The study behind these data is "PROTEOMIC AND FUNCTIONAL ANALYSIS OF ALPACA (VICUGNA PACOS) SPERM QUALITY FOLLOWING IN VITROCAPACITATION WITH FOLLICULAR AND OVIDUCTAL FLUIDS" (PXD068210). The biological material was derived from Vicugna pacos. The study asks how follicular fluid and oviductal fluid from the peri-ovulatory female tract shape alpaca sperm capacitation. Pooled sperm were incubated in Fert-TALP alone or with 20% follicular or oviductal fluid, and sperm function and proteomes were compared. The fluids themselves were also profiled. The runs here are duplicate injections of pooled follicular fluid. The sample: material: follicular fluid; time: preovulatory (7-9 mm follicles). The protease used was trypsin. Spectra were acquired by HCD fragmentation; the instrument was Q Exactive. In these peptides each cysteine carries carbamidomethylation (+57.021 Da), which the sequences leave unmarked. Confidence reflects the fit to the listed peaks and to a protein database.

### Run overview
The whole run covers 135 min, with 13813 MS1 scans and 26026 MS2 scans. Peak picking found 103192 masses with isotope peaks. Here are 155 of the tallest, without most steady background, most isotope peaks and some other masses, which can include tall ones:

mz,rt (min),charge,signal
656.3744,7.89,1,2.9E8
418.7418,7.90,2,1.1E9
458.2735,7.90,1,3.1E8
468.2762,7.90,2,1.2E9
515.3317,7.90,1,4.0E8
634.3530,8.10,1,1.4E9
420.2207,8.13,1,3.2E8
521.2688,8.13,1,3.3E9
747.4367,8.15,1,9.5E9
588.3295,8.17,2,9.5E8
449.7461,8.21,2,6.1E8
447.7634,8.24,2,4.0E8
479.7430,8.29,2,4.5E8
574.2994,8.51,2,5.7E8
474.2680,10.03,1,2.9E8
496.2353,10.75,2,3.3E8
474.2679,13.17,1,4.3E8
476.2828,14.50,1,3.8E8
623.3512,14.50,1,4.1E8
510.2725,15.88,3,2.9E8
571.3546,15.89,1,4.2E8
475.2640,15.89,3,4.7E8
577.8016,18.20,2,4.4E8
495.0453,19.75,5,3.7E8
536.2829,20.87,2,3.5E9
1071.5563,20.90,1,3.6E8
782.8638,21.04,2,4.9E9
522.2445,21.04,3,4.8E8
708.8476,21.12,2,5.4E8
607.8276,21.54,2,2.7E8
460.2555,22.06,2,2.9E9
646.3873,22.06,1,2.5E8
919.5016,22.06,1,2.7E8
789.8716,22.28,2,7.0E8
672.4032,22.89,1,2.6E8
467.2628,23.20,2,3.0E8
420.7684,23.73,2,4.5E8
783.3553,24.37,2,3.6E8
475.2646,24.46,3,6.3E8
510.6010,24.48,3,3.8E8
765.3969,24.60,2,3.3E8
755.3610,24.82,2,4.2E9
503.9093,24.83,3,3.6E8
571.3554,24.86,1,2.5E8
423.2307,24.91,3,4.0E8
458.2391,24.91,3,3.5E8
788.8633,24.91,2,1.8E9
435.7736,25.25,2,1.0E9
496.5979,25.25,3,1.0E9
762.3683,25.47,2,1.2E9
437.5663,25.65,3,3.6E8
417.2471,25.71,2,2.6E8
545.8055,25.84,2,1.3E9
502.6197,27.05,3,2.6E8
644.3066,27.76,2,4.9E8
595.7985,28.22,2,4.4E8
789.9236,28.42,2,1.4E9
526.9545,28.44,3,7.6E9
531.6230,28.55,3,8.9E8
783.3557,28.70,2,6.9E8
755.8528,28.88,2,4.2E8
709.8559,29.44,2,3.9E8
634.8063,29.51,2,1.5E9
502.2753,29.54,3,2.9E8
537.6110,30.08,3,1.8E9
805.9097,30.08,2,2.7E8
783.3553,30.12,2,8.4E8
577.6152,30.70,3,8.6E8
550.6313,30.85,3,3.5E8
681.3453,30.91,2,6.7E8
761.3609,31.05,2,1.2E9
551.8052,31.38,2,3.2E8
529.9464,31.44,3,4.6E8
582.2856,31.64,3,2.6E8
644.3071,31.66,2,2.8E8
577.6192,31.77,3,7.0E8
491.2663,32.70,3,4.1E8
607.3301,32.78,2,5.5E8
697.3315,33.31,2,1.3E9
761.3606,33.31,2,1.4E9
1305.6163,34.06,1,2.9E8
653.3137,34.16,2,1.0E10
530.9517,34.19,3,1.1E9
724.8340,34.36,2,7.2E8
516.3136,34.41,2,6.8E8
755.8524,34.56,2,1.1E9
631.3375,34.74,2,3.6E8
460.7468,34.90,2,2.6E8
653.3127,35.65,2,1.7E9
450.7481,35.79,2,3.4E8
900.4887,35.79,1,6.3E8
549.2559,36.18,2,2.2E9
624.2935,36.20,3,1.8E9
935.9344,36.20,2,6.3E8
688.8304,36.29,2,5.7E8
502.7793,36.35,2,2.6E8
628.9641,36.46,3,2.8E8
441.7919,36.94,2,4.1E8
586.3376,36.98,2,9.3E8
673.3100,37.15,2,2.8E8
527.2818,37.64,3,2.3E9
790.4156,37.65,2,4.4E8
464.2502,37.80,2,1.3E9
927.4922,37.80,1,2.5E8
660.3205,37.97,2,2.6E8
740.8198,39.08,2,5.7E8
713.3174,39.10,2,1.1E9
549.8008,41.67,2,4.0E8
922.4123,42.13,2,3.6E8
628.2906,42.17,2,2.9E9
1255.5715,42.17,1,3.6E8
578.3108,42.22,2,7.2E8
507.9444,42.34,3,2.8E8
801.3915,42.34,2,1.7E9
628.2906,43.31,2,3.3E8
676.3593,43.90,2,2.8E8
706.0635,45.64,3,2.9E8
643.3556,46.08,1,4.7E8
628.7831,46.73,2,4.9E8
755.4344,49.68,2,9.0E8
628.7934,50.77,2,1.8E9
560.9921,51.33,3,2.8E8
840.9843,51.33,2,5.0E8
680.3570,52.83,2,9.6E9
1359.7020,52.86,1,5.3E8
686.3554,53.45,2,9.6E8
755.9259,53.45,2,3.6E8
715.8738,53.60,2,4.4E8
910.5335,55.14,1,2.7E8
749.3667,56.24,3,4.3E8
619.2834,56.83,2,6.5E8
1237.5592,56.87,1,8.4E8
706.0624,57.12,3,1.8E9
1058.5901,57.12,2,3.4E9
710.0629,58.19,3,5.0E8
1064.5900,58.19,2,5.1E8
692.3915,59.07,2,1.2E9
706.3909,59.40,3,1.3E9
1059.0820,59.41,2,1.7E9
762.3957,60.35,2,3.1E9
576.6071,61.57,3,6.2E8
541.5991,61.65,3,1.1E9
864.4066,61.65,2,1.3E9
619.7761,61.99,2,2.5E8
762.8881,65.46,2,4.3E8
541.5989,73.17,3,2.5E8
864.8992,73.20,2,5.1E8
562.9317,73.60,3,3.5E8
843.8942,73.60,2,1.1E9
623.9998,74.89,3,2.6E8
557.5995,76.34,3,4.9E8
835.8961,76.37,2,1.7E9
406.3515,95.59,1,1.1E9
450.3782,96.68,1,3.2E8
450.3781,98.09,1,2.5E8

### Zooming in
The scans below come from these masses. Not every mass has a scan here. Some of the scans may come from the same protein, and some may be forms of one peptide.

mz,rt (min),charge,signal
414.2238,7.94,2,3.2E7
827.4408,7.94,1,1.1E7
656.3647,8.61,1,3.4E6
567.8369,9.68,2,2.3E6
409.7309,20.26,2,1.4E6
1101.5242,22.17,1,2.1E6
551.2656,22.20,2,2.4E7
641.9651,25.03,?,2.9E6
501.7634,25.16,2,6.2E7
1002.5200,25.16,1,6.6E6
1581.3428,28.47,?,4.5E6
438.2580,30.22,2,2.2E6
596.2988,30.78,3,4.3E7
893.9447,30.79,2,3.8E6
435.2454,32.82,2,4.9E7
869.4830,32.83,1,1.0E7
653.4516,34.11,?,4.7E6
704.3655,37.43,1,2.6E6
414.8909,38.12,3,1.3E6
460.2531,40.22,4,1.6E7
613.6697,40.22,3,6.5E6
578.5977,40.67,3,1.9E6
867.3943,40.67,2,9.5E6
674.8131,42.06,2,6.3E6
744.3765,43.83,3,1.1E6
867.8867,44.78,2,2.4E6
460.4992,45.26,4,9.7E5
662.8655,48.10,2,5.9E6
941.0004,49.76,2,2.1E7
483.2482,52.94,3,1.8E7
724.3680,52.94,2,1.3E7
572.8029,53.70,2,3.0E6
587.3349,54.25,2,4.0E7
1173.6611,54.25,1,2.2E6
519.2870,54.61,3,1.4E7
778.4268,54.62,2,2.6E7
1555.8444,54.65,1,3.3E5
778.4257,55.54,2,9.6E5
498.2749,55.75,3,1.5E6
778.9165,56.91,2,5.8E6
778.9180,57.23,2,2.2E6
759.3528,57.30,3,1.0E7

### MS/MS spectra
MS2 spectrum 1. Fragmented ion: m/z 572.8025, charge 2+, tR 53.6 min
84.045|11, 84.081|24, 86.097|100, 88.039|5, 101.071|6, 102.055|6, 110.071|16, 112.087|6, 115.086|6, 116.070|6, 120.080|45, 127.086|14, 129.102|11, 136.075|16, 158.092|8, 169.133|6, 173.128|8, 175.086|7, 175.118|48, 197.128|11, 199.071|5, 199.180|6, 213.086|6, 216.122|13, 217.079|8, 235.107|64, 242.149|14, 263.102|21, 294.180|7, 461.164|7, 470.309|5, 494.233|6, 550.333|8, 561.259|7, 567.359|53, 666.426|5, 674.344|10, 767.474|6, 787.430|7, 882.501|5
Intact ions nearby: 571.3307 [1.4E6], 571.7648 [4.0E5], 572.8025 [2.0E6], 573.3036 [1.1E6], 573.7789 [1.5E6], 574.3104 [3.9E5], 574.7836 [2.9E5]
Proposed peptides:
- DFDTVPPVVR, 99%
Protein: Complement C3 (C3, A0A6I9IV73)
Interpreted peaks: a1 (88.039) | Imm-R-NH3 (112.087) | Imm-F (120.080) | y1-NH3 (158.092) | int. VP-CO (169.133) | y1 (175.118) | int. VP (197.128) | int. DT-H2O (199.071) | int. DT (217.079) | a2 (235.107) | b2 (263.102) | int. VPP (294.180) | b4-H2O (461.164) | y4 (470.309) | y5-NH3 (550.333) | y5 (567.359) | y6 (666.426) | y7 (767.474) | y8 (882.501)

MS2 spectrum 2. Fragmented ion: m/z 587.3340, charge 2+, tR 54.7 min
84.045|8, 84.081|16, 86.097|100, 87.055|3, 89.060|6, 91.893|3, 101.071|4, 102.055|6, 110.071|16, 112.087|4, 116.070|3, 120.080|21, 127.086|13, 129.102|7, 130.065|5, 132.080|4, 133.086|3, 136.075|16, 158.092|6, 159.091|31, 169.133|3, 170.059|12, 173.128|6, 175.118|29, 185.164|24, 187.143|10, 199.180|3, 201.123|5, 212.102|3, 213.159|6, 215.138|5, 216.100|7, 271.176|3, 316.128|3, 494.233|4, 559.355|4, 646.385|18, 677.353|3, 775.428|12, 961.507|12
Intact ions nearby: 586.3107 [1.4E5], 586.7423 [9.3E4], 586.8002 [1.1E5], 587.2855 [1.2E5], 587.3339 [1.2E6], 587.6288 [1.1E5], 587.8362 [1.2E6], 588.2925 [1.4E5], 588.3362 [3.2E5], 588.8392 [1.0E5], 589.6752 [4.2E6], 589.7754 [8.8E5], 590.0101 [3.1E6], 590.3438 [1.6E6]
Proposed peptides:
- IVWESASLLR, 99%
Protein: Complement C3 (C3, A0A6I9IV73)
Interpreted peaks: Imm-E-H2O (84.045) | Imm-L/I (86.097) | Imm-E (102.055) | Imm-R-NH3 (112.087) | y1-NH3 (158.092) | Imm-W (159.091) | int. SL-CO (173.128) | y1 (175.118) | a2 (185.164) | int. SL (201.123) | b2 (213.159) | y2-NH3 (271.176) | int. WE (316.128) | y5 (559.355) | y6 (646.385) | y7 (775.428) | y8 (961.507)

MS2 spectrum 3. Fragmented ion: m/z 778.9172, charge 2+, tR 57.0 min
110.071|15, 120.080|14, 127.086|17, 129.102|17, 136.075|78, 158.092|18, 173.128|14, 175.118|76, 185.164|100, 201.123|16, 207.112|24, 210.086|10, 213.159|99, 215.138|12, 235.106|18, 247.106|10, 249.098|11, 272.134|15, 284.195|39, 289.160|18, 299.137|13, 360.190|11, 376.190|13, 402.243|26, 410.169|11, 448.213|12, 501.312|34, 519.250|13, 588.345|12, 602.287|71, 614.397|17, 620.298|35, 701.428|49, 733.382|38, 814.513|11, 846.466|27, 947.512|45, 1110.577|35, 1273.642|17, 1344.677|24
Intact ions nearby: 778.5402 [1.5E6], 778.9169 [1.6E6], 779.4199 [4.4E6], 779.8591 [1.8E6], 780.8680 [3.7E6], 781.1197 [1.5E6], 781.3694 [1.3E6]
Proposed peptides:
- LVAYYTLITASGQ[Deamidated]R, 95%
Protein: Complement C3 (C3, A0A6I9IV73)
Interpreted peaks: Imm-Y (136.075) | y1-NH3 (158.092) | y1 (175.118) | a2 (185.164) | int. AY-CO (207.112) | b2 (213.159) | int. TL (215.138) | int. AY (235.106) | b3 (284.195) | y4 (448.213) | y5 (519.250) | y6-H2O (602.287) | y6 (620.298) | y7 (733.382) | y8 (846.466) | y9 (947.512) | y10 (1110.577) | y11 (1273.642) | y12 (1344.677)

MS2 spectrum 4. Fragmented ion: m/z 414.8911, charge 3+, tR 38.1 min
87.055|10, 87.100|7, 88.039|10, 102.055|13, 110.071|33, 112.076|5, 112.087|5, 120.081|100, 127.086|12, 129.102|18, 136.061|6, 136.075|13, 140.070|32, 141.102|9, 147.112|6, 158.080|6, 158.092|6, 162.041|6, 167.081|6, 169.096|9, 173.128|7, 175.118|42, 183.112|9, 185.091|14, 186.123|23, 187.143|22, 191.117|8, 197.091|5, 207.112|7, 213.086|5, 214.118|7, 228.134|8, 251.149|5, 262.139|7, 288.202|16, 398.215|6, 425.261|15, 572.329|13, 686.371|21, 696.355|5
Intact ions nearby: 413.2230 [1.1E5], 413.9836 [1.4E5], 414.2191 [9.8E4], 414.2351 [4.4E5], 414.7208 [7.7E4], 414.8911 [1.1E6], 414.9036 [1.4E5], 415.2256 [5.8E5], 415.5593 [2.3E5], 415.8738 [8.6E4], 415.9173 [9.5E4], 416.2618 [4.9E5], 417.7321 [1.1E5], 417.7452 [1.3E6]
Proposed peptides:
- ETLNVNFHLR, 99%
Protein: Complement C3 (C3, A0A6I9IV73)
Interpreted peaks: Imm-N (87.055) | a1 (102.055) | Imm-H (110.071) | Imm-R-NH3 (112.087) | Imm-F (120.081) | y1-NH3 (158.092) | y1 (175.118) | int. NV-CO (186.123) | b2-H2O (213.086) | int. NV (214.118) | int. LN (228.134) | int. HL (251.149) | y2 (288.202) | int. FHL (398.215) | y3 (425.261) | y4 (572.329) | y5 (686.371)

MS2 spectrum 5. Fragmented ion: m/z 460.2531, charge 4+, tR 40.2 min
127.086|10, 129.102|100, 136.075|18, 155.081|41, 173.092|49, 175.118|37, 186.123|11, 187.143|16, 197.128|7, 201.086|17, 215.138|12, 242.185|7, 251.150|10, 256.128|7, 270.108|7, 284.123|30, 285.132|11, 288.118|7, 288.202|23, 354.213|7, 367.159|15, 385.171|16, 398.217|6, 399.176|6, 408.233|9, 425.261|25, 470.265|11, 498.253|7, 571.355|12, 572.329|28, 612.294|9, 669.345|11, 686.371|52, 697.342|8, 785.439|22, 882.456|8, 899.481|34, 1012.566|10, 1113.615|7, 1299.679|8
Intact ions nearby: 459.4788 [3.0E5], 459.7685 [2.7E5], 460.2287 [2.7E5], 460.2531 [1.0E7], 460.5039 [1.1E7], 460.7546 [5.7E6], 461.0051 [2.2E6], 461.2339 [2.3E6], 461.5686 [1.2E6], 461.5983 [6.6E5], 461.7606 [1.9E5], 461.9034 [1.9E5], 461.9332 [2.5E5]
Compared with scan 4, this peptide measures about 595.33 Da heavier. Shared peaks include that scan's y1, y2, y3, y4 and y5.
Proposed peptides:
- AELKPGETLNVNFHLR, 99%
Protein: Complement C3 (C3, A0A6I9IV73)
Interpreted peaks: int. PG-CO (127.086) | int. PG (155.081) | a2 (173.092) | y1 (175.118) | int. TL-CO (187.143) | int. TL-H2O (197.128) | b2 (201.086) | int. TL (215.138) | int. LK (242.185) | int. HL (251.150) | int. GET-H2O (270.108) | int. PGE (284.123) | int. FH (285.132) | int. GET (288.118) | y2 (288.202) | int. PGET (385.171) | int. FHL (398.217) | int. NFH (399.176) | y3-NH3 (408.233) | y3 (425.261) | int. PGETL (498.253) | y4 (572.329) | int. PGETLN (612.294) | y5-NH3 (669.345) | y5 (686.371) | y6 (785.439) | y7-NH3 (882.456) | y7 (899.481) | y8 (1012.566) | y9 (1113.615) | y11 (1299.679)

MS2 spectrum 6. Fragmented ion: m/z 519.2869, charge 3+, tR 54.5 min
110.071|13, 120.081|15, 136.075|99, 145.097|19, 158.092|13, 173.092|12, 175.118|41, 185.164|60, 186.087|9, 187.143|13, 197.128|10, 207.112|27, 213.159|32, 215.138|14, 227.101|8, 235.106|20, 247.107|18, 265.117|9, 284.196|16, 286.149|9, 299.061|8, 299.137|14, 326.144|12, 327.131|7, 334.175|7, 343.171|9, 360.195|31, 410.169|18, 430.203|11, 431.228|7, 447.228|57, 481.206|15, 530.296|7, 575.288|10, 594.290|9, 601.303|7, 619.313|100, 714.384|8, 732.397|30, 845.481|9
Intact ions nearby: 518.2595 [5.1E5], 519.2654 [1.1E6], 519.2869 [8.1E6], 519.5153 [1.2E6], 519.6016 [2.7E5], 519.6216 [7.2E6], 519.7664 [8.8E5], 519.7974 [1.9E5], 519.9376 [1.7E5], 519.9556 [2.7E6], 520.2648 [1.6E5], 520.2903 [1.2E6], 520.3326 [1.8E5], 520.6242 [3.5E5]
Against scan 3, the neutral mass is about 0.98 Da lighter. Shared peaks include that scan's b2, b3 and y1. Moved by the same mass: that scan's y4 to 447.228, y6 to 619.313, y7 to 732.397, y8 to 845.481.
Proposed peptides:
- LVAYYTLITASGQR, 99%
Protein: Complement C3 (C3, A0A6I9IV73)
Interpreted peaks: Imm-Y (136.075) | int. TA-CO (145.097) | y1-NH3 (158.092) | int. TA (173.092) | y1 (175.118) | a2 (185.164) | int. GQ (186.087) | int. TL-CO (187.143) | int. TL-H2O (197.128) | int. AY-CO (207.112) | b2 (213.159) | int. TL (215.138) | int. AY (235.106) | int. YT-H2O (247.107) | int. YT (265.117) | b3 (284.196) | y2-NH3 (286.149) | int. YY-CO (299.137) | int. YY (327.131) | int. VAY (334.175) | y3-NH3 (343.171) | y3 (360.195) | y4-NH3 (430.203) | y4 (447.228) | y6-H2O (601.303) | y6 (619.313) | y7-H2O (714.384) | y7 (732.397) | y8 (845.481)

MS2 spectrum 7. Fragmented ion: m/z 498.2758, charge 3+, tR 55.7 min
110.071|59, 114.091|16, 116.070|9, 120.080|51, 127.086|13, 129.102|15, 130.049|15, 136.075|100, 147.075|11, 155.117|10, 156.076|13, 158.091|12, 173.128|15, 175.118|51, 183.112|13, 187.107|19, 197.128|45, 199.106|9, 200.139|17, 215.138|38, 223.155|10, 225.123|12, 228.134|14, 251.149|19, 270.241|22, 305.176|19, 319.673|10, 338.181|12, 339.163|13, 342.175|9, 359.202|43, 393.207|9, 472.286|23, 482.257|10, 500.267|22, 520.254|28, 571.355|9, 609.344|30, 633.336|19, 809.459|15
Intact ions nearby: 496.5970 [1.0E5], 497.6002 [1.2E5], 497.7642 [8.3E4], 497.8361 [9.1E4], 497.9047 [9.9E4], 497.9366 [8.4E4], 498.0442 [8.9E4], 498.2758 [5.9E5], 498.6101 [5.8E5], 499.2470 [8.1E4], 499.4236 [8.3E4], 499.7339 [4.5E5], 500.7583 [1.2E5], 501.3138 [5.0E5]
Proposed peptides:
- ELNLDVSIHLPSR, 90%
Protein: Complement C3 (C3, A0A6I9IV73)
Interpreted peaks: Imm-H (110.071) | y1-NH3 (158.091) | y1 (175.118) | a2 (215.138) | b2-H2O (225.123) | y4-NH3^2+ (228.134) | y5^2+ (305.176) | int. SIH (338.181) | b3-H2O (339.163) | y3-NH3 (342.175) | y3 (359.202) | y4 (472.286) | y5 (609.344) | y7 (809.459)

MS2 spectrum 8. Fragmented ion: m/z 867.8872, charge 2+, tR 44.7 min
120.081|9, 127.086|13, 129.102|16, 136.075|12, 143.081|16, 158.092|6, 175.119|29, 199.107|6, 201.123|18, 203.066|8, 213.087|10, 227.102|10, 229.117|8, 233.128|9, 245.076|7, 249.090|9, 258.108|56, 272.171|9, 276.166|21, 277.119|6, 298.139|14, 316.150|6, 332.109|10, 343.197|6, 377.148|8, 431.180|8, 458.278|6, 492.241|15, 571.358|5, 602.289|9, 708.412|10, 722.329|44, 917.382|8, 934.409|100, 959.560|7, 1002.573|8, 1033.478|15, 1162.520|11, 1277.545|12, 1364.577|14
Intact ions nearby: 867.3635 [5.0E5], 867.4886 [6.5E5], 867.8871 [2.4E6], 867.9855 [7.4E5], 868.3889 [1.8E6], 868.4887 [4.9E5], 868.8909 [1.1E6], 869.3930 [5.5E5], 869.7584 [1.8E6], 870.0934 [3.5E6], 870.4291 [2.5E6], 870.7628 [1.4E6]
Proposed peptides:
- AADLSDQ[Deamidated]VPDTESETR, 99%
Protein: Complement C3 (C3, A0A6I9IV73)
Interpreted peaks: b2 (143.081) | y1-NH3 (158.092) | y1 (175.119) | int. LS (201.123) | int. SD (203.066) | int. PD (213.087) | int. DL (229.117) | int. DQ[Deamidated] (245.076) | b3 (258.108) | y2 (276.166) | int. DLS-H2O (298.139) | int. DLS (316.150) | int. SDQ[Deamidated] (332.109) | y4 (492.241) | y6 (722.329) | y8-NH3 (917.382) | y8 (934.409) | y9 (1033.478) | y10 (1162.520) | y11 (1277.545) | y12 (1364.577)

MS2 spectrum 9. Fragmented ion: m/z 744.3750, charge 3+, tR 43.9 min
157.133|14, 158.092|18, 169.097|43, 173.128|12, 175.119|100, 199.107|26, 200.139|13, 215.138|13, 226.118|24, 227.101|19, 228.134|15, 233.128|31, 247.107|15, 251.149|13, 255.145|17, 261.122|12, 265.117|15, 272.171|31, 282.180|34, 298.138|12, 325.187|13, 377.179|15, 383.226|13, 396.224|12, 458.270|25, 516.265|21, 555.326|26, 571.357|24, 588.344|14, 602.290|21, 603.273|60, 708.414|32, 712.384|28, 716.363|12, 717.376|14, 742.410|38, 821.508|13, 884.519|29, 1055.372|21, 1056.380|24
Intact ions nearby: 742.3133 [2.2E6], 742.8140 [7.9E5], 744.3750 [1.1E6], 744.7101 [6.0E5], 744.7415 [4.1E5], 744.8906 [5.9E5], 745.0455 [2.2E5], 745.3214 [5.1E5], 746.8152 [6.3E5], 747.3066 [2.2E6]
Proposed peptides:
- ALPYSTQGNSNNYLHLSVPR, 90%
Protein: Complement C3 (C3, A0A6I9IV73)
Interpreted peaks: a2 (157.133) | y1-NH3 (158.092) | y1 (175.119) | y2-NH3 (255.145) | y2 (272.171) | b3 (282.180) | y4 (458.270) | y5 (571.357) | y6 (708.414)

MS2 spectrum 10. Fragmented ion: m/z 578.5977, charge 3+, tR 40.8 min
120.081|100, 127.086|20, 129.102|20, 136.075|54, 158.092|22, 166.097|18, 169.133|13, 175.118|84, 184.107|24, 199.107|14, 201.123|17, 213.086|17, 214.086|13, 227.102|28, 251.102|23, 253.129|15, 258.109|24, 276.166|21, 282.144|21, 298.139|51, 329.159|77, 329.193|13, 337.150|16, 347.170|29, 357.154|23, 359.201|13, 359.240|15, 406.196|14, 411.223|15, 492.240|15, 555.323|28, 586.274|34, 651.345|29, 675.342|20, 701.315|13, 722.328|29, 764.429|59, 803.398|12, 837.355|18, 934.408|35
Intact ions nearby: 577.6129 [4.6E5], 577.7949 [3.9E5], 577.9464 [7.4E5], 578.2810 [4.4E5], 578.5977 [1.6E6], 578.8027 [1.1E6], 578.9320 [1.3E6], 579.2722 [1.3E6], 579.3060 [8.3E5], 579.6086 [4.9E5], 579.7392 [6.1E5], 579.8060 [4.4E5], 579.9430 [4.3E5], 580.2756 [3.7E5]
Compared with scan 8, this peptide measures about 0.99 Da lighter. Recurring here: scan 8's b3, y1, y2, y4, y6 and y8.
Proposed peptides:
- AADLSDQVPDTESETR, 99%
Protein: Complement C3 (C3, A0A6I9IV73)
Interpreted peaks: y1-NH3 (158.092) | y1 (175.118) | b3 (258.109) | y2 (276.166) | y4 (492.240) | y6 (722.328) | y7 (837.355) | y8 (934.408)

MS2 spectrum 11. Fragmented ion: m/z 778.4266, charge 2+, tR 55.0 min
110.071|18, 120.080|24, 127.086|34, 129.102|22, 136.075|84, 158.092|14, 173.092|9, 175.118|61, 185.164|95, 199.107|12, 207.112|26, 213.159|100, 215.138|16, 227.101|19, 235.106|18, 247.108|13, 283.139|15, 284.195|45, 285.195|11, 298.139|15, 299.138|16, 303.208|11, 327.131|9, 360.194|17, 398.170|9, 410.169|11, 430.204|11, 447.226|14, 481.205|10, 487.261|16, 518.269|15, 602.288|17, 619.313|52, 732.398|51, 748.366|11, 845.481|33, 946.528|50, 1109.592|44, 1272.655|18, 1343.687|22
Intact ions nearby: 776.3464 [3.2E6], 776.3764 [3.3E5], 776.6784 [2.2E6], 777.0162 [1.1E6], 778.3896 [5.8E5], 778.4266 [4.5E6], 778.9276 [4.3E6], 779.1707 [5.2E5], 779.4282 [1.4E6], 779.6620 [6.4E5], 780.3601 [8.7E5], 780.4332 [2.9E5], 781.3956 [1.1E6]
Same neutral mass as scan 6, at another charge. Recurring here: scan 6's b2, b3, y1, y3, y4, y6, y7 and y8.
Proposed peptides:
- LVAYYTLITASGQR, 99%
Protein: Complement C3 (C3, A0A6I9IV73)
Interpreted peaks: Imm-Y (136.075) | y1-NH3 (158.092) | int. TA (173.092) | y1 (175.118) | a2 (185.164) | int. AY-CO (207.112) | b2 (213.159) | int. TL (215.138) | int. AY (235.106) | b3 (284.195) | int. YY-CO (299.138) | int. YY (327.131) | y3 (360.194) | int. AYY (398.170) | y4-NH3 (430.204) | y4 (447.226) | y5 (518.269) | y6-NH3 (602.288) | y6 (619.313) | y7 (732.398) | y8 (845.481) | y9 (946.528) | y10 (1109.592) | y11 (1272.655) | y12 (1343.687)

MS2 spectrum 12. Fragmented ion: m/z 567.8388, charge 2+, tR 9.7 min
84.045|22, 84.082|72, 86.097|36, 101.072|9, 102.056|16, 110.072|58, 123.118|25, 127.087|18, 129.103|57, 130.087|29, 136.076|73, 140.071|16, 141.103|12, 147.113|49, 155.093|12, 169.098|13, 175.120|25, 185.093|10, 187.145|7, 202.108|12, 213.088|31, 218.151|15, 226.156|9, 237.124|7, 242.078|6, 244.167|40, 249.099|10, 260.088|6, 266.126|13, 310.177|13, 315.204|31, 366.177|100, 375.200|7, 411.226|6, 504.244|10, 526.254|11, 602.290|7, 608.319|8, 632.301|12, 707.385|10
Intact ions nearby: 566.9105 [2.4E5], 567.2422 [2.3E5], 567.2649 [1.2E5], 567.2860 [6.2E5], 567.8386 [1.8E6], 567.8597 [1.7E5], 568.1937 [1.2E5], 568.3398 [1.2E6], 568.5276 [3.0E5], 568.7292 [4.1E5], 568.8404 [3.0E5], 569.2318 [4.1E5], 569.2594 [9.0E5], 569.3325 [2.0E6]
Proposed peptides:
- HQQTLVIPAK, 90%
Protein: Complement C3 (C3, A0A6I9IV73)
Interpreted peaks: Imm-Q-NH3 (84.045) | Imm-K-NH3 (84.082) | Imm-L/I (86.097) | Imm-Q (101.072) | Imm-H (110.072) | y1-H2O (129.103) | y1-NH3 (130.087) | y1 (147.113) | y2 (218.151) | b2-NH3 (249.099) | b2 (266.126) | y3 (315.204) | b5 (608.319) | b6 (707.385)

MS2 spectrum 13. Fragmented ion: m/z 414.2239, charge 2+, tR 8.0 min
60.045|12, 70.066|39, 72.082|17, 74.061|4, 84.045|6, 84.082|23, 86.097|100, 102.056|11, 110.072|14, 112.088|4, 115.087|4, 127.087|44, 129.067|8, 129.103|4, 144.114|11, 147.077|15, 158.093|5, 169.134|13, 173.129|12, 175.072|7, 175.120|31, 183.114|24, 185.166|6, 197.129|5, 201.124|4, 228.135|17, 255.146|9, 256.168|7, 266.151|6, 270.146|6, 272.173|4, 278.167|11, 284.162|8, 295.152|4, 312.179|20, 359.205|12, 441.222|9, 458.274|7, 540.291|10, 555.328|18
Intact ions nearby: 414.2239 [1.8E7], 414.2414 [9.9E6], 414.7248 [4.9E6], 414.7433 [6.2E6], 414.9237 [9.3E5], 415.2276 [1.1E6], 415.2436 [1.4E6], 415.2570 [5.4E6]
Proposed peptides:
- SSLVQ[Deamidated]HR, 99%
Protein: Complement C3 (C3, A0A6I9IV73)
Interpreted peaks: a1 (60.045) | Imm-V (72.082) | Imm-L/I (86.097) | Imm-H (110.072) | Imm-R-NH3 (112.088) | a2 (147.077) | y1-NH3 (158.093) | int. SL-CO (173.129) | b2 (175.072) | y1 (175.120) | int. SL-H2O (183.114) | int. SL (201.124) | b3-H2O (270.146) | y2-NH3 (295.152) | y2 (312.179) | y3 (441.222) | y4 (540.291)

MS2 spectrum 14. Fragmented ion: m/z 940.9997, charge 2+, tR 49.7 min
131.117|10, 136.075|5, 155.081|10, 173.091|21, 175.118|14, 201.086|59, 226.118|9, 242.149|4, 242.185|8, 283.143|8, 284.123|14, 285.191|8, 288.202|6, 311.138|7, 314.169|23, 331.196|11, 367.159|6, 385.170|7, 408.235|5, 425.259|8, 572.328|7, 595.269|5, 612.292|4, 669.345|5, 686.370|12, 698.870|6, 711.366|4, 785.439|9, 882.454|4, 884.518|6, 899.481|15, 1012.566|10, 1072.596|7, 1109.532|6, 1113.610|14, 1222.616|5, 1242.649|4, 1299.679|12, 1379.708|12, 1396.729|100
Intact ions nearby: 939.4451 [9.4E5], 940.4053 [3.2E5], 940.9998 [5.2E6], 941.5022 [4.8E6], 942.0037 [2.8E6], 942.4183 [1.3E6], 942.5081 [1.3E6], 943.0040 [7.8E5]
Proposed peptides: unassigned

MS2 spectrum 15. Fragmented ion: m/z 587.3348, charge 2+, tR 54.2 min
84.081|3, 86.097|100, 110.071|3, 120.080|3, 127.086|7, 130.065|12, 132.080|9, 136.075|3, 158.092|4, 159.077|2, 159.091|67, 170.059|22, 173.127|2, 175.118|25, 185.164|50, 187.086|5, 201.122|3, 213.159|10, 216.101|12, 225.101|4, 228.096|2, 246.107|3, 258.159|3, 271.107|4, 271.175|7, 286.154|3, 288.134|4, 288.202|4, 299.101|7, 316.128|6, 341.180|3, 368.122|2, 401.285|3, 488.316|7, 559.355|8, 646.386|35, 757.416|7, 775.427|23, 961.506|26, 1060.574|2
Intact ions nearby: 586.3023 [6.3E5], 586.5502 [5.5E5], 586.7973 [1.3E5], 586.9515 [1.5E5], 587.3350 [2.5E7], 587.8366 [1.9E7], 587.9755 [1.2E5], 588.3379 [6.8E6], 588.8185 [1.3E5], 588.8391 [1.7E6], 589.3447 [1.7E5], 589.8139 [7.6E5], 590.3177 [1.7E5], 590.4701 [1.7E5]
The same precursor as scan 2. The peaks in common include scan 2's b2, y1, y5, y6, y7 and y8.
Proposed peptides:
- IVWESASLLR, 99%
Protein: Complement C3 (C3, A0A6I9IV73)
Interpreted peaks: Imm-L/I (86.097) | y1-NH3 (158.092) | int. SA (159.077) | Imm-W (159.091) | int. SL-CO (173.127) | y1 (175.118) | a2 (185.164) | int. SL (201.122) | b2 (213.159) | int. SAS-H2O (228.096) | int. SAS (246.107) | int. VW-CO (258.159) | y2-NH3 (271.175) | int. VW (286.154) | int. WE-CO (288.134) | y2 (288.202) | int. WE (316.128) | y3 (401.285) | y4 (488.316) | y5 (559.355) | y6 (646.386) | y7-H2O (757.416) | y7 (775.427) | y8 (961.506) | y9 (1060.574)

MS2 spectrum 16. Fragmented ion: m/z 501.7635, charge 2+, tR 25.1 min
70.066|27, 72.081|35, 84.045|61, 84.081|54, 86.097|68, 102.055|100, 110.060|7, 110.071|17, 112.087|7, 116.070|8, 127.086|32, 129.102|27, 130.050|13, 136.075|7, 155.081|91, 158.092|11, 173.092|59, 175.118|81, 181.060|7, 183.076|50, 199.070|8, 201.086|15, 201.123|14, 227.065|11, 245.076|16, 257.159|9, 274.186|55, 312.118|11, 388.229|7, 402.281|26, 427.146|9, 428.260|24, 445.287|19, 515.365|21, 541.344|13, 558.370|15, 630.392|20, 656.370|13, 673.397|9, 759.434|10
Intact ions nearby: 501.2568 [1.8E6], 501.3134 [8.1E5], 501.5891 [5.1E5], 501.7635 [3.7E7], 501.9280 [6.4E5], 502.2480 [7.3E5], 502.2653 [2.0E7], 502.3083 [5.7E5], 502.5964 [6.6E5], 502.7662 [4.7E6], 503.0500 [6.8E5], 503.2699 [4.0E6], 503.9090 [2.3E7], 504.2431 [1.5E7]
Proposed peptides:
- EAEDLK[Carbamyl]VR, 90%
Protein: Complement C3 (C3, A0A6I9IV73)
Interpreted peaks: Imm-V (72.081) | Imm-E-H2O (84.045) | Imm-L/I (86.097) | a1 (102.055) | Imm-R-NH3 (112.087) | y1-NH3 (158.092) | a2 (173.092) | y1 (175.118) | b2-H2O (183.076) | b2 (201.086) | int. ED-H2O (227.065) | int. ED (245.076) | y2-NH3 (257.159) | y2 (274.186) | b3-H2O (312.118) | b4-H2O (427.146) | y3-NH3 (428.260) | y3 (445.287) | y4-NH3 (541.344) | y4 (558.370) | y5-NH3 (656.370) | y5 (673.397)

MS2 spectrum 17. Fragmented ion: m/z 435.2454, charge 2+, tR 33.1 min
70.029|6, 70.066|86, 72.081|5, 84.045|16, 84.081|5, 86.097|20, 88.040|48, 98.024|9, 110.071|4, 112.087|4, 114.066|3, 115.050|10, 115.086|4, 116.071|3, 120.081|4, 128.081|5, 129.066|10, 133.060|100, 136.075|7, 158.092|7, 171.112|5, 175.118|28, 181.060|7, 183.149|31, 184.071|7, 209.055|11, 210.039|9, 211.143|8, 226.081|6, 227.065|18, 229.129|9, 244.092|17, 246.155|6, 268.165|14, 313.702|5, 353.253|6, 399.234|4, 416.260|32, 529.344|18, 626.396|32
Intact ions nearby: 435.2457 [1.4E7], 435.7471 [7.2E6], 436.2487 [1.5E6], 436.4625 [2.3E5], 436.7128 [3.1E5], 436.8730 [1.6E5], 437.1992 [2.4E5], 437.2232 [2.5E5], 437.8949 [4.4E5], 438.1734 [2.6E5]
Proposed peptides:
- DQPLGLAR, 99%
Protein: Complement C3 (C3, A0A6I9IV73)
Interpreted peaks: Imm-P (70.066) | Imm-Q-NH3 (84.045) | Imm-L/I (86.097) | a1 (88.040) | Imm-R-NH3 (112.087) | y1-NH3 (158.092) | int. LG (171.112) | y1 (175.118) | int. PL-CO (183.149) | int. PL (211.143) | b2-H2O (226.081) | b2-NH3 (227.065) | y2-NH3 (229.129) | b2 (244.092) | y2 (246.155) | int. PLG (268.165) | y6^2+ (313.702) | y4-NH3 (399.234) | y4 (416.260) | y5 (529.344) | y6 (626.396)

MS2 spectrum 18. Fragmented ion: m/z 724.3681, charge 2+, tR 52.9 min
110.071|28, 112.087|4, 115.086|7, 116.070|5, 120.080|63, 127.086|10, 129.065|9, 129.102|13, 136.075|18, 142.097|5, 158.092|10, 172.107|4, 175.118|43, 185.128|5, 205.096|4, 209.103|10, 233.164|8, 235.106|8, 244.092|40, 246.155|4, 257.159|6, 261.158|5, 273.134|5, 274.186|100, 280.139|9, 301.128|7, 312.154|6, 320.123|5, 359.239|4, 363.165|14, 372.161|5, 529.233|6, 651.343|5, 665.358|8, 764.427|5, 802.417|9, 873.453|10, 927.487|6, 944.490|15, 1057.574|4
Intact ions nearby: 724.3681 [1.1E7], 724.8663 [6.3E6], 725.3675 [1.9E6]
Proposed peptides:
- AGDFLAAHYLDVR, 99%
Protein: Complement C3 (C3, A0A6I9IV73)
Interpreted peaks: Imm-H (110.071) | Imm-R-NH3 (112.087) | Imm-F (120.080) | b2 (129.065) | Imm-Y (136.075) | y1-NH3 (158.092) | y1 (175.118) | int. LA (185.128) | int. AH (209.103) | int. FL-CO (233.164) | b3 (244.092) | y2-NH3 (257.159) | int. FL (261.158) | int. HY-CO (273.134) | y2 (274.186) | int. AAH (280.139) | int. HY (301.128) | int. GDF (320.123) | y5 (665.358) | y6 (802.417) | y7 (873.453) | y8 (944.490) | y9 (1057.574)

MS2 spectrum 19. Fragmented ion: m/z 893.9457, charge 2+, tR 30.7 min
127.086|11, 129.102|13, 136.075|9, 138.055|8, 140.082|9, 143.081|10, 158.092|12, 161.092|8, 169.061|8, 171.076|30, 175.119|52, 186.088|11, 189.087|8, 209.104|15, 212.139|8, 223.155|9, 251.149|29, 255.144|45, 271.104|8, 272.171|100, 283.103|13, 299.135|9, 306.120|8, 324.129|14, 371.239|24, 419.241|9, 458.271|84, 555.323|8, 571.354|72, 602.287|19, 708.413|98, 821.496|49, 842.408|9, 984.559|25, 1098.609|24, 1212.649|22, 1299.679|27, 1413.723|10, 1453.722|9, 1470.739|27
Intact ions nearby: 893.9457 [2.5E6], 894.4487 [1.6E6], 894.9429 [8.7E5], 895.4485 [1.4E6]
Compared with scan 9, this peptide measures about 444.23 Da lighter. Recurring here: scan 9's y1, y2, y4, y5 and y6.
Proposed peptides:
- STQGNSNNYLHLSVPR, 99%
Protein: Complement C3 (C3, A0A6I9IV73)
Interpreted peaks: Imm-Y (136.075) | y1-NH3 (158.092) | a2 (161.092) | b2-H2O (171.076) | y1 (175.119) | int. QG (186.088) | b2 (189.087) | int. LH-CO (223.155) | int. LH (251.149) | y2-NH3 (255.144) | y2 (272.171) | b3-H2O (299.135) | y3 (371.239) | y4 (458.271) | y5 (571.354) | y6 (708.413) | y7 (821.496) | y8 (984.559) | y9 (1098.609) | y10 (1212.649) | y11 (1299.679) | y12 (1413.723) | y13-NH3 (1453.722) | y13 (1470.739)

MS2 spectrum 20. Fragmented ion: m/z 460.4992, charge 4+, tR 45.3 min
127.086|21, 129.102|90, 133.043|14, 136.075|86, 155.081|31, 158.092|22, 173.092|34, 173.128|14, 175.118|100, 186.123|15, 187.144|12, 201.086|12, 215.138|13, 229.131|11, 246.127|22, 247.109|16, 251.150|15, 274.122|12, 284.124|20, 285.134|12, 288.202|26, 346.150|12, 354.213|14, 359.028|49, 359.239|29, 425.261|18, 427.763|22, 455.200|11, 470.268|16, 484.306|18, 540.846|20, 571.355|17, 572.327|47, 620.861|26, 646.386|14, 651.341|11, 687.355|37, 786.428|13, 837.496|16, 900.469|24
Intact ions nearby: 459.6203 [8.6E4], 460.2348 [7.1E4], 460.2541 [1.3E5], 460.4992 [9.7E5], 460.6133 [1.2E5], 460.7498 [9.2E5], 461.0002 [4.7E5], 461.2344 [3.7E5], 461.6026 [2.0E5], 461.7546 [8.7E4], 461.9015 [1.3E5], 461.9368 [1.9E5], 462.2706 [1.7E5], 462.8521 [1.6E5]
Against scan 5, this peptide measures about 0.98 Da heavier. Shared peaks include scan 5's b2, y1, y2, y3 and y4. Shifted by that mass: that scan's y5 to 687.355, y6 to 786.428, y7 to 900.469.
Proposed peptides:
- AELKPGETLNVN[Deamidated]FHLR, 99%
Protein: Complement C3 (C3, A0A6I9IV73)
Interpreted peaks: y1-NH3 (158.092) | a2 (173.092) | y1 (175.118) | b2 (201.086) | int. PGE (284.124) | y2 (288.202) | y3 (425.261) | b9^2+ (470.268) | y4 (572.327) | y5 (687.355) | y6 (786.428) | y7 (900.469)

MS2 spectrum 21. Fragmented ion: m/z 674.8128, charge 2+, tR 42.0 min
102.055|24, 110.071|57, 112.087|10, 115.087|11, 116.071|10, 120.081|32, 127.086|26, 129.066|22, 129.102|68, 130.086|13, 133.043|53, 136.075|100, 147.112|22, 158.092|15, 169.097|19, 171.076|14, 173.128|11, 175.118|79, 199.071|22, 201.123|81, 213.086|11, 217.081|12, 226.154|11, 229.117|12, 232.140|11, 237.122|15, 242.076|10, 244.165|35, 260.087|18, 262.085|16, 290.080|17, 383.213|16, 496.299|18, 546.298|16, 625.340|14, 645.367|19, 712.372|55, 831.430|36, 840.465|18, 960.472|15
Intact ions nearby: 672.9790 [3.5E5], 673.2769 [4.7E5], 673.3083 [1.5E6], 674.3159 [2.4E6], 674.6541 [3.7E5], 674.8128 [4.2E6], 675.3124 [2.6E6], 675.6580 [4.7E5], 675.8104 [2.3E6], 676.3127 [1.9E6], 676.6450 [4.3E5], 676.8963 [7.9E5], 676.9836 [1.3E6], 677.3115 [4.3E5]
Proposed peptides:
- DICEGQ[Deamidated]VNSLGR, 98%
Protein: Complement C3 (C3, A0A6I9IV73)
Interpreted peaks: Imm-E (102.055) | Imm-R-NH3 (112.087) | Imm-C(cam) (133.043) | y1-NH3 (158.092) | y1 (175.118) | a2 (201.123) | b2 (229.117) | y2 (232.140) | y5 (546.298) | y6 (645.367) | y8 (831.430) | y9 (960.472)

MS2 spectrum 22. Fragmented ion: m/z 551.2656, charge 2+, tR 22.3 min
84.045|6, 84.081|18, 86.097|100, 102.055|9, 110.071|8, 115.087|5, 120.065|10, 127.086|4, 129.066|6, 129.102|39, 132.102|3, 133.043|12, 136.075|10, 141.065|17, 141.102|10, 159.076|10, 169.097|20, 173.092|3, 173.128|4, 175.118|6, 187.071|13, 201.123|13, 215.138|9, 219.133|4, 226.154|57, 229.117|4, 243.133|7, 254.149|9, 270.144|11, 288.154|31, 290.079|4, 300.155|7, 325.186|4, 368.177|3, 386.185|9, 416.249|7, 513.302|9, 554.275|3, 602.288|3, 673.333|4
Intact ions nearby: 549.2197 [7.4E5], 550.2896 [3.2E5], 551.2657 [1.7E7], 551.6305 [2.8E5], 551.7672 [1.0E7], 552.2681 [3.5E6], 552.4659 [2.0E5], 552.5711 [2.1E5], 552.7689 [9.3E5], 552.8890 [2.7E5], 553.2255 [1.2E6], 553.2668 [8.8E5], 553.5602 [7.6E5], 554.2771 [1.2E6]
Proposed peptides:
- ADLECPKPAT, 99%
Protein: Complement C3 (C3, A0A6I9IV73)
Interpreted peaks: Imm-E-H2O (84.045) | Imm-K-NH3 (84.081) | Imm-L/I (86.097) | y1-H2O (102.055) | y1 (120.065) | Imm-C(cam) (133.043) | int. PA-CO (141.102) | a2 (159.076) | int. PA (169.097) | y2-H2O (173.092) | b2 (187.071) | int. DL-CO (201.123) | int. LE-CO (215.138) | int. PK (226.154) | int. DL (229.117) | int. LE (243.133) | y3-H2O (270.144) | y3 (288.154) | int. EC (290.079) | b3 (300.155) | int. CPK (386.185) | y4 (416.249) | y5 (513.302) | y6 (673.333)

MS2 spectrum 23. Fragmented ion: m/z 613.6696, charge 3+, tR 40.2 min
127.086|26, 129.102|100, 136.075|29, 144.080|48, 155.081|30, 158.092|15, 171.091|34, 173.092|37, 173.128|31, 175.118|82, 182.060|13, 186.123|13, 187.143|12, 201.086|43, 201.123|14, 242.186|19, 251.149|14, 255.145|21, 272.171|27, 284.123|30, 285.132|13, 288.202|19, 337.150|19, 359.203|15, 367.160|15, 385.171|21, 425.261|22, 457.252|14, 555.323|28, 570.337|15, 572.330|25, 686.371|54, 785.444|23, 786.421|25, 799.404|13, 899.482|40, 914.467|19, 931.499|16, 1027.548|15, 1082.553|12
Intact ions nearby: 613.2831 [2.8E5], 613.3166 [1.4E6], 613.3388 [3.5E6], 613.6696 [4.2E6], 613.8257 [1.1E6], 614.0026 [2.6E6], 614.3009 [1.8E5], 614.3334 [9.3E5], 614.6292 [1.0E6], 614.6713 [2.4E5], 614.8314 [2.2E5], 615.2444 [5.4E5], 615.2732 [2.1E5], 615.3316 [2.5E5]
Proposed peptides:
- AELKPGETLNVNFHLR via the M+1 peak, 99%
Protein: Complement C3 (C3, A0A6I9IV73)
Interpreted peaks: y1-NH3 (158.092) | a2 (173.092) | y1 (175.118) | b2 (201.086) | int. PGE (284.123) | y2 (288.202) | int. PGET (385.171) | y3 (425.261) | y4 (572.330) | y5 (686.371) | y6 (785.444) | y7 (899.482)

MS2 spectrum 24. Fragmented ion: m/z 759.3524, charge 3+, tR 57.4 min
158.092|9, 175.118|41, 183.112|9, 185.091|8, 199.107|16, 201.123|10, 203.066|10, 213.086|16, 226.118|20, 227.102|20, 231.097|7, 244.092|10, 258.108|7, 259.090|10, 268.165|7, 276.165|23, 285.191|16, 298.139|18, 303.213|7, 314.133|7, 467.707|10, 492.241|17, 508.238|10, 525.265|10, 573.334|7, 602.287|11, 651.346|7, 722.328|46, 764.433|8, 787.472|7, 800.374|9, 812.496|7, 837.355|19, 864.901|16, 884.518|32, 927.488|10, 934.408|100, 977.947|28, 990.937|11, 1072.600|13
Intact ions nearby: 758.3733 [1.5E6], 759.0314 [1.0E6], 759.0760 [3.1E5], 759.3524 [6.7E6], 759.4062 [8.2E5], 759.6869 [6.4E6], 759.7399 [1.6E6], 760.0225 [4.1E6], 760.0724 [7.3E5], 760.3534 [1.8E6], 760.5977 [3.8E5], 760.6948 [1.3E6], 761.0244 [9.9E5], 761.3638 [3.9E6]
Proposed peptides:
- EEIK[Carbamyl]AADLSDQVPDTESETR, 40%
Protein: Complement C3 (C3, A0A6I9IV73), if the peptide is right
Interpreted peaks: y1-NH3 (158.092) | y1 (175.118) | int. LS-H2O (183.112) | int. PD-CO (185.091) | int. LS (201.123) | int. SD (203.066) | int. PD (213.086) | a2 (231.097) | int. DQ (244.092) | int. AAD (258.108) | b2 (259.090) | y2 (276.165) | int. IK[Carbamyl] (285.191) | int. PDT (314.133) | y8^2+ (467.707) | y4 (492.241) | y9-H2O^2+ (508.238) | b4-H2O (525.265) | y6 (722.328) | b7 (800.374) | y7 (837.355) | y8 (934.408)

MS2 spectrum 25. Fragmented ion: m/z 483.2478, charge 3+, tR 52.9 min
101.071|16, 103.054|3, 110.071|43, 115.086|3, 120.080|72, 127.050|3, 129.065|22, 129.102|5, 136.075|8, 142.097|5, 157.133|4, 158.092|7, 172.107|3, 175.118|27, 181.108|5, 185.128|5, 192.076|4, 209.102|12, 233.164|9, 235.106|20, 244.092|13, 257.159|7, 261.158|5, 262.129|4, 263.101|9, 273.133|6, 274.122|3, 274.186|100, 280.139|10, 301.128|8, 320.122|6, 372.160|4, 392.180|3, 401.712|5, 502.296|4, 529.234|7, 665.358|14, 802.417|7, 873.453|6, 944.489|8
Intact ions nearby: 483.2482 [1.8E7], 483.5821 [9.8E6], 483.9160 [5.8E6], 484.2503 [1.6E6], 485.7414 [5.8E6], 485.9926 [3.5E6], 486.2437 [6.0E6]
Same neutral mass as scan 18, in a different charge state and at about the same time. Shared peaks include scan 18's b2, b3, y1, y2, y5, y6, y7 and y8.
Proposed peptides:
- AGDFLAAHYLDVR, 99%
Protein: Complement C3 (C3, A0A6I9IV73)
Interpreted peaks: a2 (101.071) | Imm-H (110.071) | Imm-F (120.080) | b2 (129.065) | Imm-Y (136.075) | int. LA-CO (157.133) | y1-NH3 (158.092) | y1 (175.118) | int. AH-CO (181.108) | int. LA (185.128) | int. AH (209.102) | int. FL-CO (233.164) | int. DF-CO (235.106) | b3 (244.092) | y2-NH3 (257.159) | int. FL (261.158) | int. DF (263.101) | int. HY-CO (273.133) | y2 (274.186) | int. AAH (280.139) | int. HY (301.128) | int. GDF (320.122) | int. YLD (392.180) | y6^2+ (401.712) | y4 (502.296) | int. HYLD (529.234) | y5 (665.358) | y6 (802.417) | y7 (873.453) | y8 (944.489)

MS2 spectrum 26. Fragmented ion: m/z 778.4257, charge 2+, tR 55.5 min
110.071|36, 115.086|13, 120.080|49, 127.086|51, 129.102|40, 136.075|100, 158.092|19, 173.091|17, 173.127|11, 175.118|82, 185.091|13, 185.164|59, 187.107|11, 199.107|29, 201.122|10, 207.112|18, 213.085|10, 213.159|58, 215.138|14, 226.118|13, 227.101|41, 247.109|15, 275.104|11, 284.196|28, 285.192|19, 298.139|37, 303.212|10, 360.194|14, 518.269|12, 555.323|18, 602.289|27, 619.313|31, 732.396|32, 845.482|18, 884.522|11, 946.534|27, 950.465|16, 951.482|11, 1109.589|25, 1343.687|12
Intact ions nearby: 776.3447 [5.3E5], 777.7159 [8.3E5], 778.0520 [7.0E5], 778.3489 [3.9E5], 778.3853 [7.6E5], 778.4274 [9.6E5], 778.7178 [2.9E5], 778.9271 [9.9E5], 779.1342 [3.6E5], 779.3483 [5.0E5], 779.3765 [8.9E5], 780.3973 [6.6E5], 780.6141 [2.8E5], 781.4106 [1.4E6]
The same precursor as scan 11. Recurring here: scan 11's y3, y5, y6, y7, y8, y9, y10 and y12.
Proposed peptides:
- LVAYYTLITASGQR, 99%
Protein: Complement C3 (C3, A0A6I9IV73)
Interpreted peaks: Imm-Y (136.075) | y1-NH3 (158.092) | int. TA (173.091) | y1 (175.118) | a2 (185.164) | b2 (213.159) | int. TL (215.138) | b3 (284.196) | y3 (360.194) | y5 (518.269) | y6-NH3 (602.289) | y6 (619.313) | y7 (732.396) | y8 (845.482) | y9 (946.534) | y10 (1109.589) | y12 (1343.687)

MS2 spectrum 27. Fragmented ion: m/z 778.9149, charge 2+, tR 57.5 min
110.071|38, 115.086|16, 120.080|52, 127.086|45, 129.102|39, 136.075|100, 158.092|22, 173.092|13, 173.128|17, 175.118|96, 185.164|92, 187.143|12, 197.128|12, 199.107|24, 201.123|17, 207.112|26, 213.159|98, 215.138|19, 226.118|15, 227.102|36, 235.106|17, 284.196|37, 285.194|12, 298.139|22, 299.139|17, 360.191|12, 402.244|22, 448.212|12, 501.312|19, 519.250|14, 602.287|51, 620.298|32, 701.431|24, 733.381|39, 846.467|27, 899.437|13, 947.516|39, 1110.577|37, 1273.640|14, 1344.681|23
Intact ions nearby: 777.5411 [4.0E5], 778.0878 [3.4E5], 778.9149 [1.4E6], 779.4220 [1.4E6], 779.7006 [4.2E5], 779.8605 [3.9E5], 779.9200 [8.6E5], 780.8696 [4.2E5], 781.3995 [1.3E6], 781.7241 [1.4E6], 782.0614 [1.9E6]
The same precursor as scan 3. Shared peaks include scan 3's y5, y6, y7, y8, y9, y10, y11 and y12.
Proposed peptides:
- LVAYYTLITASGQ[Deamidated]R, 85%
Protein: Complement C3 (C3, A0A6I9IV73)
Interpreted peaks: Imm-Y (136.075) | y1-NH3 (158.092) | int. TA (173.092) | y1 (175.118) | a2 (185.164) | int. TL-CO (187.143) | int. TL-H2O (197.128) | int. AY-CO (207.112) | b2 (213.159) | int. TL (215.138) | int. AY (235.106) | b3 (284.196) | y4 (448.212) | y5 (519.250) | y6-H2O (602.287) | y6 (620.298) | y7 (733.381) | y8 (846.467) | y9 (947.516) | y10 (1110.577) | y11 (1273.640) | y12 (1344.681)

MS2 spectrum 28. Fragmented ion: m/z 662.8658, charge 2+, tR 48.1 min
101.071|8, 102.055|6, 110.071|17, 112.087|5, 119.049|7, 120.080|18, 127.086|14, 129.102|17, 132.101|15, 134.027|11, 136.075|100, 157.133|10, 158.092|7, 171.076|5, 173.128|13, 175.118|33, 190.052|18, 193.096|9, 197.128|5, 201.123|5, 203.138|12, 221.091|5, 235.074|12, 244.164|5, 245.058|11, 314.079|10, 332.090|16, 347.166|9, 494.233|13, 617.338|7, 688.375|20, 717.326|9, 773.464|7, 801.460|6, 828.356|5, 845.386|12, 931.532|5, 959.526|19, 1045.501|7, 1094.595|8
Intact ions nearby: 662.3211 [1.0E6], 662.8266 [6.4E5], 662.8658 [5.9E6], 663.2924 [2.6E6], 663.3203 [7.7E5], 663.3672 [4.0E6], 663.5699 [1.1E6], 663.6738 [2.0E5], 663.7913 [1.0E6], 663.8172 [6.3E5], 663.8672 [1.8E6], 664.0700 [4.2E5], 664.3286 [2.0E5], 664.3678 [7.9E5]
Proposed peptides:
- RPYTVAITGYAL, 99%
Protein: Complement C3 (C3, A0A6I9IV73)
Interpreted peaks: Imm-R-NH3 (112.087) | y1 (132.101) | Imm-Y (136.075) | y2 (203.138) | b5 (617.338) | b6 (688.375) | a7 (773.464) | b7 (801.460) | a9 (931.532) | b9 (959.526)

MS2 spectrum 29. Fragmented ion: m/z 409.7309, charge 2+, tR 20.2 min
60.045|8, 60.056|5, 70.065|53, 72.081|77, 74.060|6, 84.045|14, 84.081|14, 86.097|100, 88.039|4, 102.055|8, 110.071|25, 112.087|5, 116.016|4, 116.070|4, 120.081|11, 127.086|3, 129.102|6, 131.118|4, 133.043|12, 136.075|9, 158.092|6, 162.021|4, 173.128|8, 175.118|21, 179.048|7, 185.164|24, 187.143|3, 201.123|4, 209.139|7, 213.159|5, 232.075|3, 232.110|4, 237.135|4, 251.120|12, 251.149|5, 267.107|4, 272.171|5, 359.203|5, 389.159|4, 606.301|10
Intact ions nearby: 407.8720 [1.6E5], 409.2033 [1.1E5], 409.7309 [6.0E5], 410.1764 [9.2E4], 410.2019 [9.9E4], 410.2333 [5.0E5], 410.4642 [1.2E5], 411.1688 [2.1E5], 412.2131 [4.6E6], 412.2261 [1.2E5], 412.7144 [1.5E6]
Proposed peptides: unassigned

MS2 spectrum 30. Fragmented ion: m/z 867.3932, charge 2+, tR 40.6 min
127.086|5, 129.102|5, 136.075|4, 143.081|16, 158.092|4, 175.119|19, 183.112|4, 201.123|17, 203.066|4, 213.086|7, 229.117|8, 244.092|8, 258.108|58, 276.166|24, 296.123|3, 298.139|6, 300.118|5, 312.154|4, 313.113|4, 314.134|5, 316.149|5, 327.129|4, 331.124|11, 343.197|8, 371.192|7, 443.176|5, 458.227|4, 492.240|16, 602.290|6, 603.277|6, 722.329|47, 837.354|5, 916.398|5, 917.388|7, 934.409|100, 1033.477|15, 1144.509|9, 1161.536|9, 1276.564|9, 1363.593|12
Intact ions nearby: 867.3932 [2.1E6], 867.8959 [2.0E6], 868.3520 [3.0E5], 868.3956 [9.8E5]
The same neutral mass as scan 10, at another charge and at about the same time. Recurring here: that scan's b3, y1, y2, y4, y6, y7 and y8.
Proposed peptides:
- AADLSDQVPDTESETR, 99%
Protein: Complement C3 (C3, A0A6I9IV73)
Interpreted peaks: b2 (143.081) | y1-NH3 (158.092) | y1 (175.119) | int. LS-H2O (183.112) | int. LS (201.123) | int. SD (203.066) | int. PD (213.086) | int. DL (229.117) | int. DQ (244.092) | b3 (258.108) | y2 (276.166) | int. PDT-H2O (296.123) | int. DLS-H2O (298.139) | int. VPD (312.154) | int. SDQ-H2O (313.113) | int. PDT (314.134) | int. DLS (316.149) | int. SDQ (331.124) | a4 (343.197) | b4 (371.192) | int. PDTE (443.176) | b5 (458.227) | y4 (492.240) | y5-H2O (603.277) | y6 (722.329) | y7 (837.354) | y8-H2O (916.398) | y8-NH3 (917.388) | y8 (934.409) | y9 (1033.477) | y10-NH3 (1144.509) | y10 (1161.536) | y11 (1276.564) | y12 (1363.593)

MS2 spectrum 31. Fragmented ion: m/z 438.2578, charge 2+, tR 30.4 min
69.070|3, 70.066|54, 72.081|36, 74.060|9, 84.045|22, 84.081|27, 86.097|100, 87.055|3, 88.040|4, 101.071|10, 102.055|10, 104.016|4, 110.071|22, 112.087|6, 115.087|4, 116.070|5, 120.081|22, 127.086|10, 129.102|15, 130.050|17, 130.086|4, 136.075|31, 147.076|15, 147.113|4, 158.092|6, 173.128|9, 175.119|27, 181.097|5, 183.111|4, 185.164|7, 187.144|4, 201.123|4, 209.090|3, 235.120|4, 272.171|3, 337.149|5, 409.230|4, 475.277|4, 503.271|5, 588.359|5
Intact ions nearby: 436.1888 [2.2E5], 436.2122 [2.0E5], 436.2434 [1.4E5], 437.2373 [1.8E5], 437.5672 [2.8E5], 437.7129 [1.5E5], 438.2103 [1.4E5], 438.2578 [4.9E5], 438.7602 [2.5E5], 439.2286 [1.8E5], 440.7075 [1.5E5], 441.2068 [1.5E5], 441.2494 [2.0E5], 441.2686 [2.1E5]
Proposed peptides: no reliable match

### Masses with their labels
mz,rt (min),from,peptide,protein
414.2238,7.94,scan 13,SSLVQ[Deamidated]HR,Complement C3 (A0A6I9IV73)
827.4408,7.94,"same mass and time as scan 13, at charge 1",SSLVQ[Deamidated]HR,Complement C3 (A0A6I9IV73)
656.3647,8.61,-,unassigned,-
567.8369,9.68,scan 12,HQQTLVIPAK,Complement C3 (A0A6I9IV73)
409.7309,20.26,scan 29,unassigned,-
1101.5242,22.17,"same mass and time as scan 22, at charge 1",ADLECPKPAT,Complement C3 (A0A6I9IV73)
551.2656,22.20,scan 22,ADLECPKPAT,Complement C3 (A0A6I9IV73)
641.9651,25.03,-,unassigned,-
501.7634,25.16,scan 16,EAEDLK[Carbamyl]VR,Complement C3 (A0A6I9IV73)
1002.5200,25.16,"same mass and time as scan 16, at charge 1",EAEDLK[Carbamyl]VR,Complement C3 (A0A6I9IV73)
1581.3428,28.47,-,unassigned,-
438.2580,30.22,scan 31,unassigned,-
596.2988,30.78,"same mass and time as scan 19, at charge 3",STQGNSNNYLHLSVPR,Complement C3 (A0A6I9IV73)
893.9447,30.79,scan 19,STQGNSNNYLHLSVPR,Complement C3 (A0A6I9IV73)
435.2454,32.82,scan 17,DQPLGLAR,Complement C3 (A0A6I9IV73)
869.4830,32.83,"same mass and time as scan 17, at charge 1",DQPLGLAR,Complement C3 (A0A6I9IV73)
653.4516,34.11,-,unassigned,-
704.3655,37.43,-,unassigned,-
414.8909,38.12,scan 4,ETLNVNFHLR,Complement C3 (A0A6I9IV73)
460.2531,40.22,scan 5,AELKPGETLNVNFHLR,Complement C3 (A0A6I9IV73)
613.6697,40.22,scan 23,AELKPGETLNVNFHLR via the M+1 peak,Complement C3 (A0A6I9IV73)
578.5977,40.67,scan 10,AADLSDQVPDTESETR,Complement C3 (A0A6I9IV73)
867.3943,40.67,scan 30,AADLSDQVPDTESETR,Complement C3 (A0A6I9IV73)
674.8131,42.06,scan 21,DICEGQ[Deamidated]VNSLGR,Complement C3 (A0A6I9IV73)
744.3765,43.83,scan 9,ALPYSTQGNSNNYLHLSVPR,Complement C3 (A0A6I9IV73)
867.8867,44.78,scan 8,AADLSDQ[Deamidated]VPDTESETR,Complement C3 (A0A6I9IV73)
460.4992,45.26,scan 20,AELKPGETLNVN[Deamidated]FHLR,Complement C3 (A0A6I9IV73)
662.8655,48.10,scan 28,RPYTVAITGYAL,Complement C3 (A0A6I9IV73)
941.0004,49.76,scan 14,unassigned,-
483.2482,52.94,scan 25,AGDFLAAHYLDVR,Complement C3 (A0A6I9IV73)
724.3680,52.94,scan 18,AGDFLAAHYLDVR,Complement C3 (A0A6I9IV73)
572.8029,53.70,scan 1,DFDTVPPVVR,Complement C3 (A0A6I9IV73)
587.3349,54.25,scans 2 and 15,IVWESASLLR,Complement C3 (A0A6I9IV73)
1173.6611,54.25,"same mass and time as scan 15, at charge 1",IVWESASLLR,Complement C3 (A0A6I9IV73)
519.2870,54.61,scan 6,LVAYYTLITASGQR,Complement C3 (A0A6I9IV73)
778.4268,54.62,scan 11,LVAYYTLITASGQR,Complement C3 (A0A6I9IV73)
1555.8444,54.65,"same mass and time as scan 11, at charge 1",LVAYYTLITASGQR,Complement C3 (A0A6I9IV73)
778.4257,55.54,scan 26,LVAYYTLITASGQR,Complement C3 (A0A6I9IV73)
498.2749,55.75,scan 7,ELNLDVSIHLPSR,Complement C3 (A0A6I9IV73)
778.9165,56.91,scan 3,LVAYYTLITASGQ[Deamidated]R,Complement C3 (A0A6I9IV73)
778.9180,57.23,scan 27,LVAYYTLITASGQ[Deamidated]R,Complement C3 (A0A6I9IV73)
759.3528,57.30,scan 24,EEIK[Carbamyl]AADLSDQVPDTESETR (only a guess),"Complement C3 (A0A6I9IV73), if the peptide is right"

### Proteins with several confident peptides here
- Scans 1, 2, 3, 4, 5, 6, 7, 8, 9, 10, 11, 12, 13, 15, 16, 17, 18, 19, 20, 21, 22, 23, 25, 26, 27, 28 and 30: 17 peptides of Complement C3 (C3, A0A6I9IV73). These scans cover residues 444-479, 532-545, 659-668, 742-749, 857-864, 883-892, 965-980, 1157-1168, 1173-1197, 1246-1255 and 1292-1321 of its 1664 residues. Scan 24 may belong here too.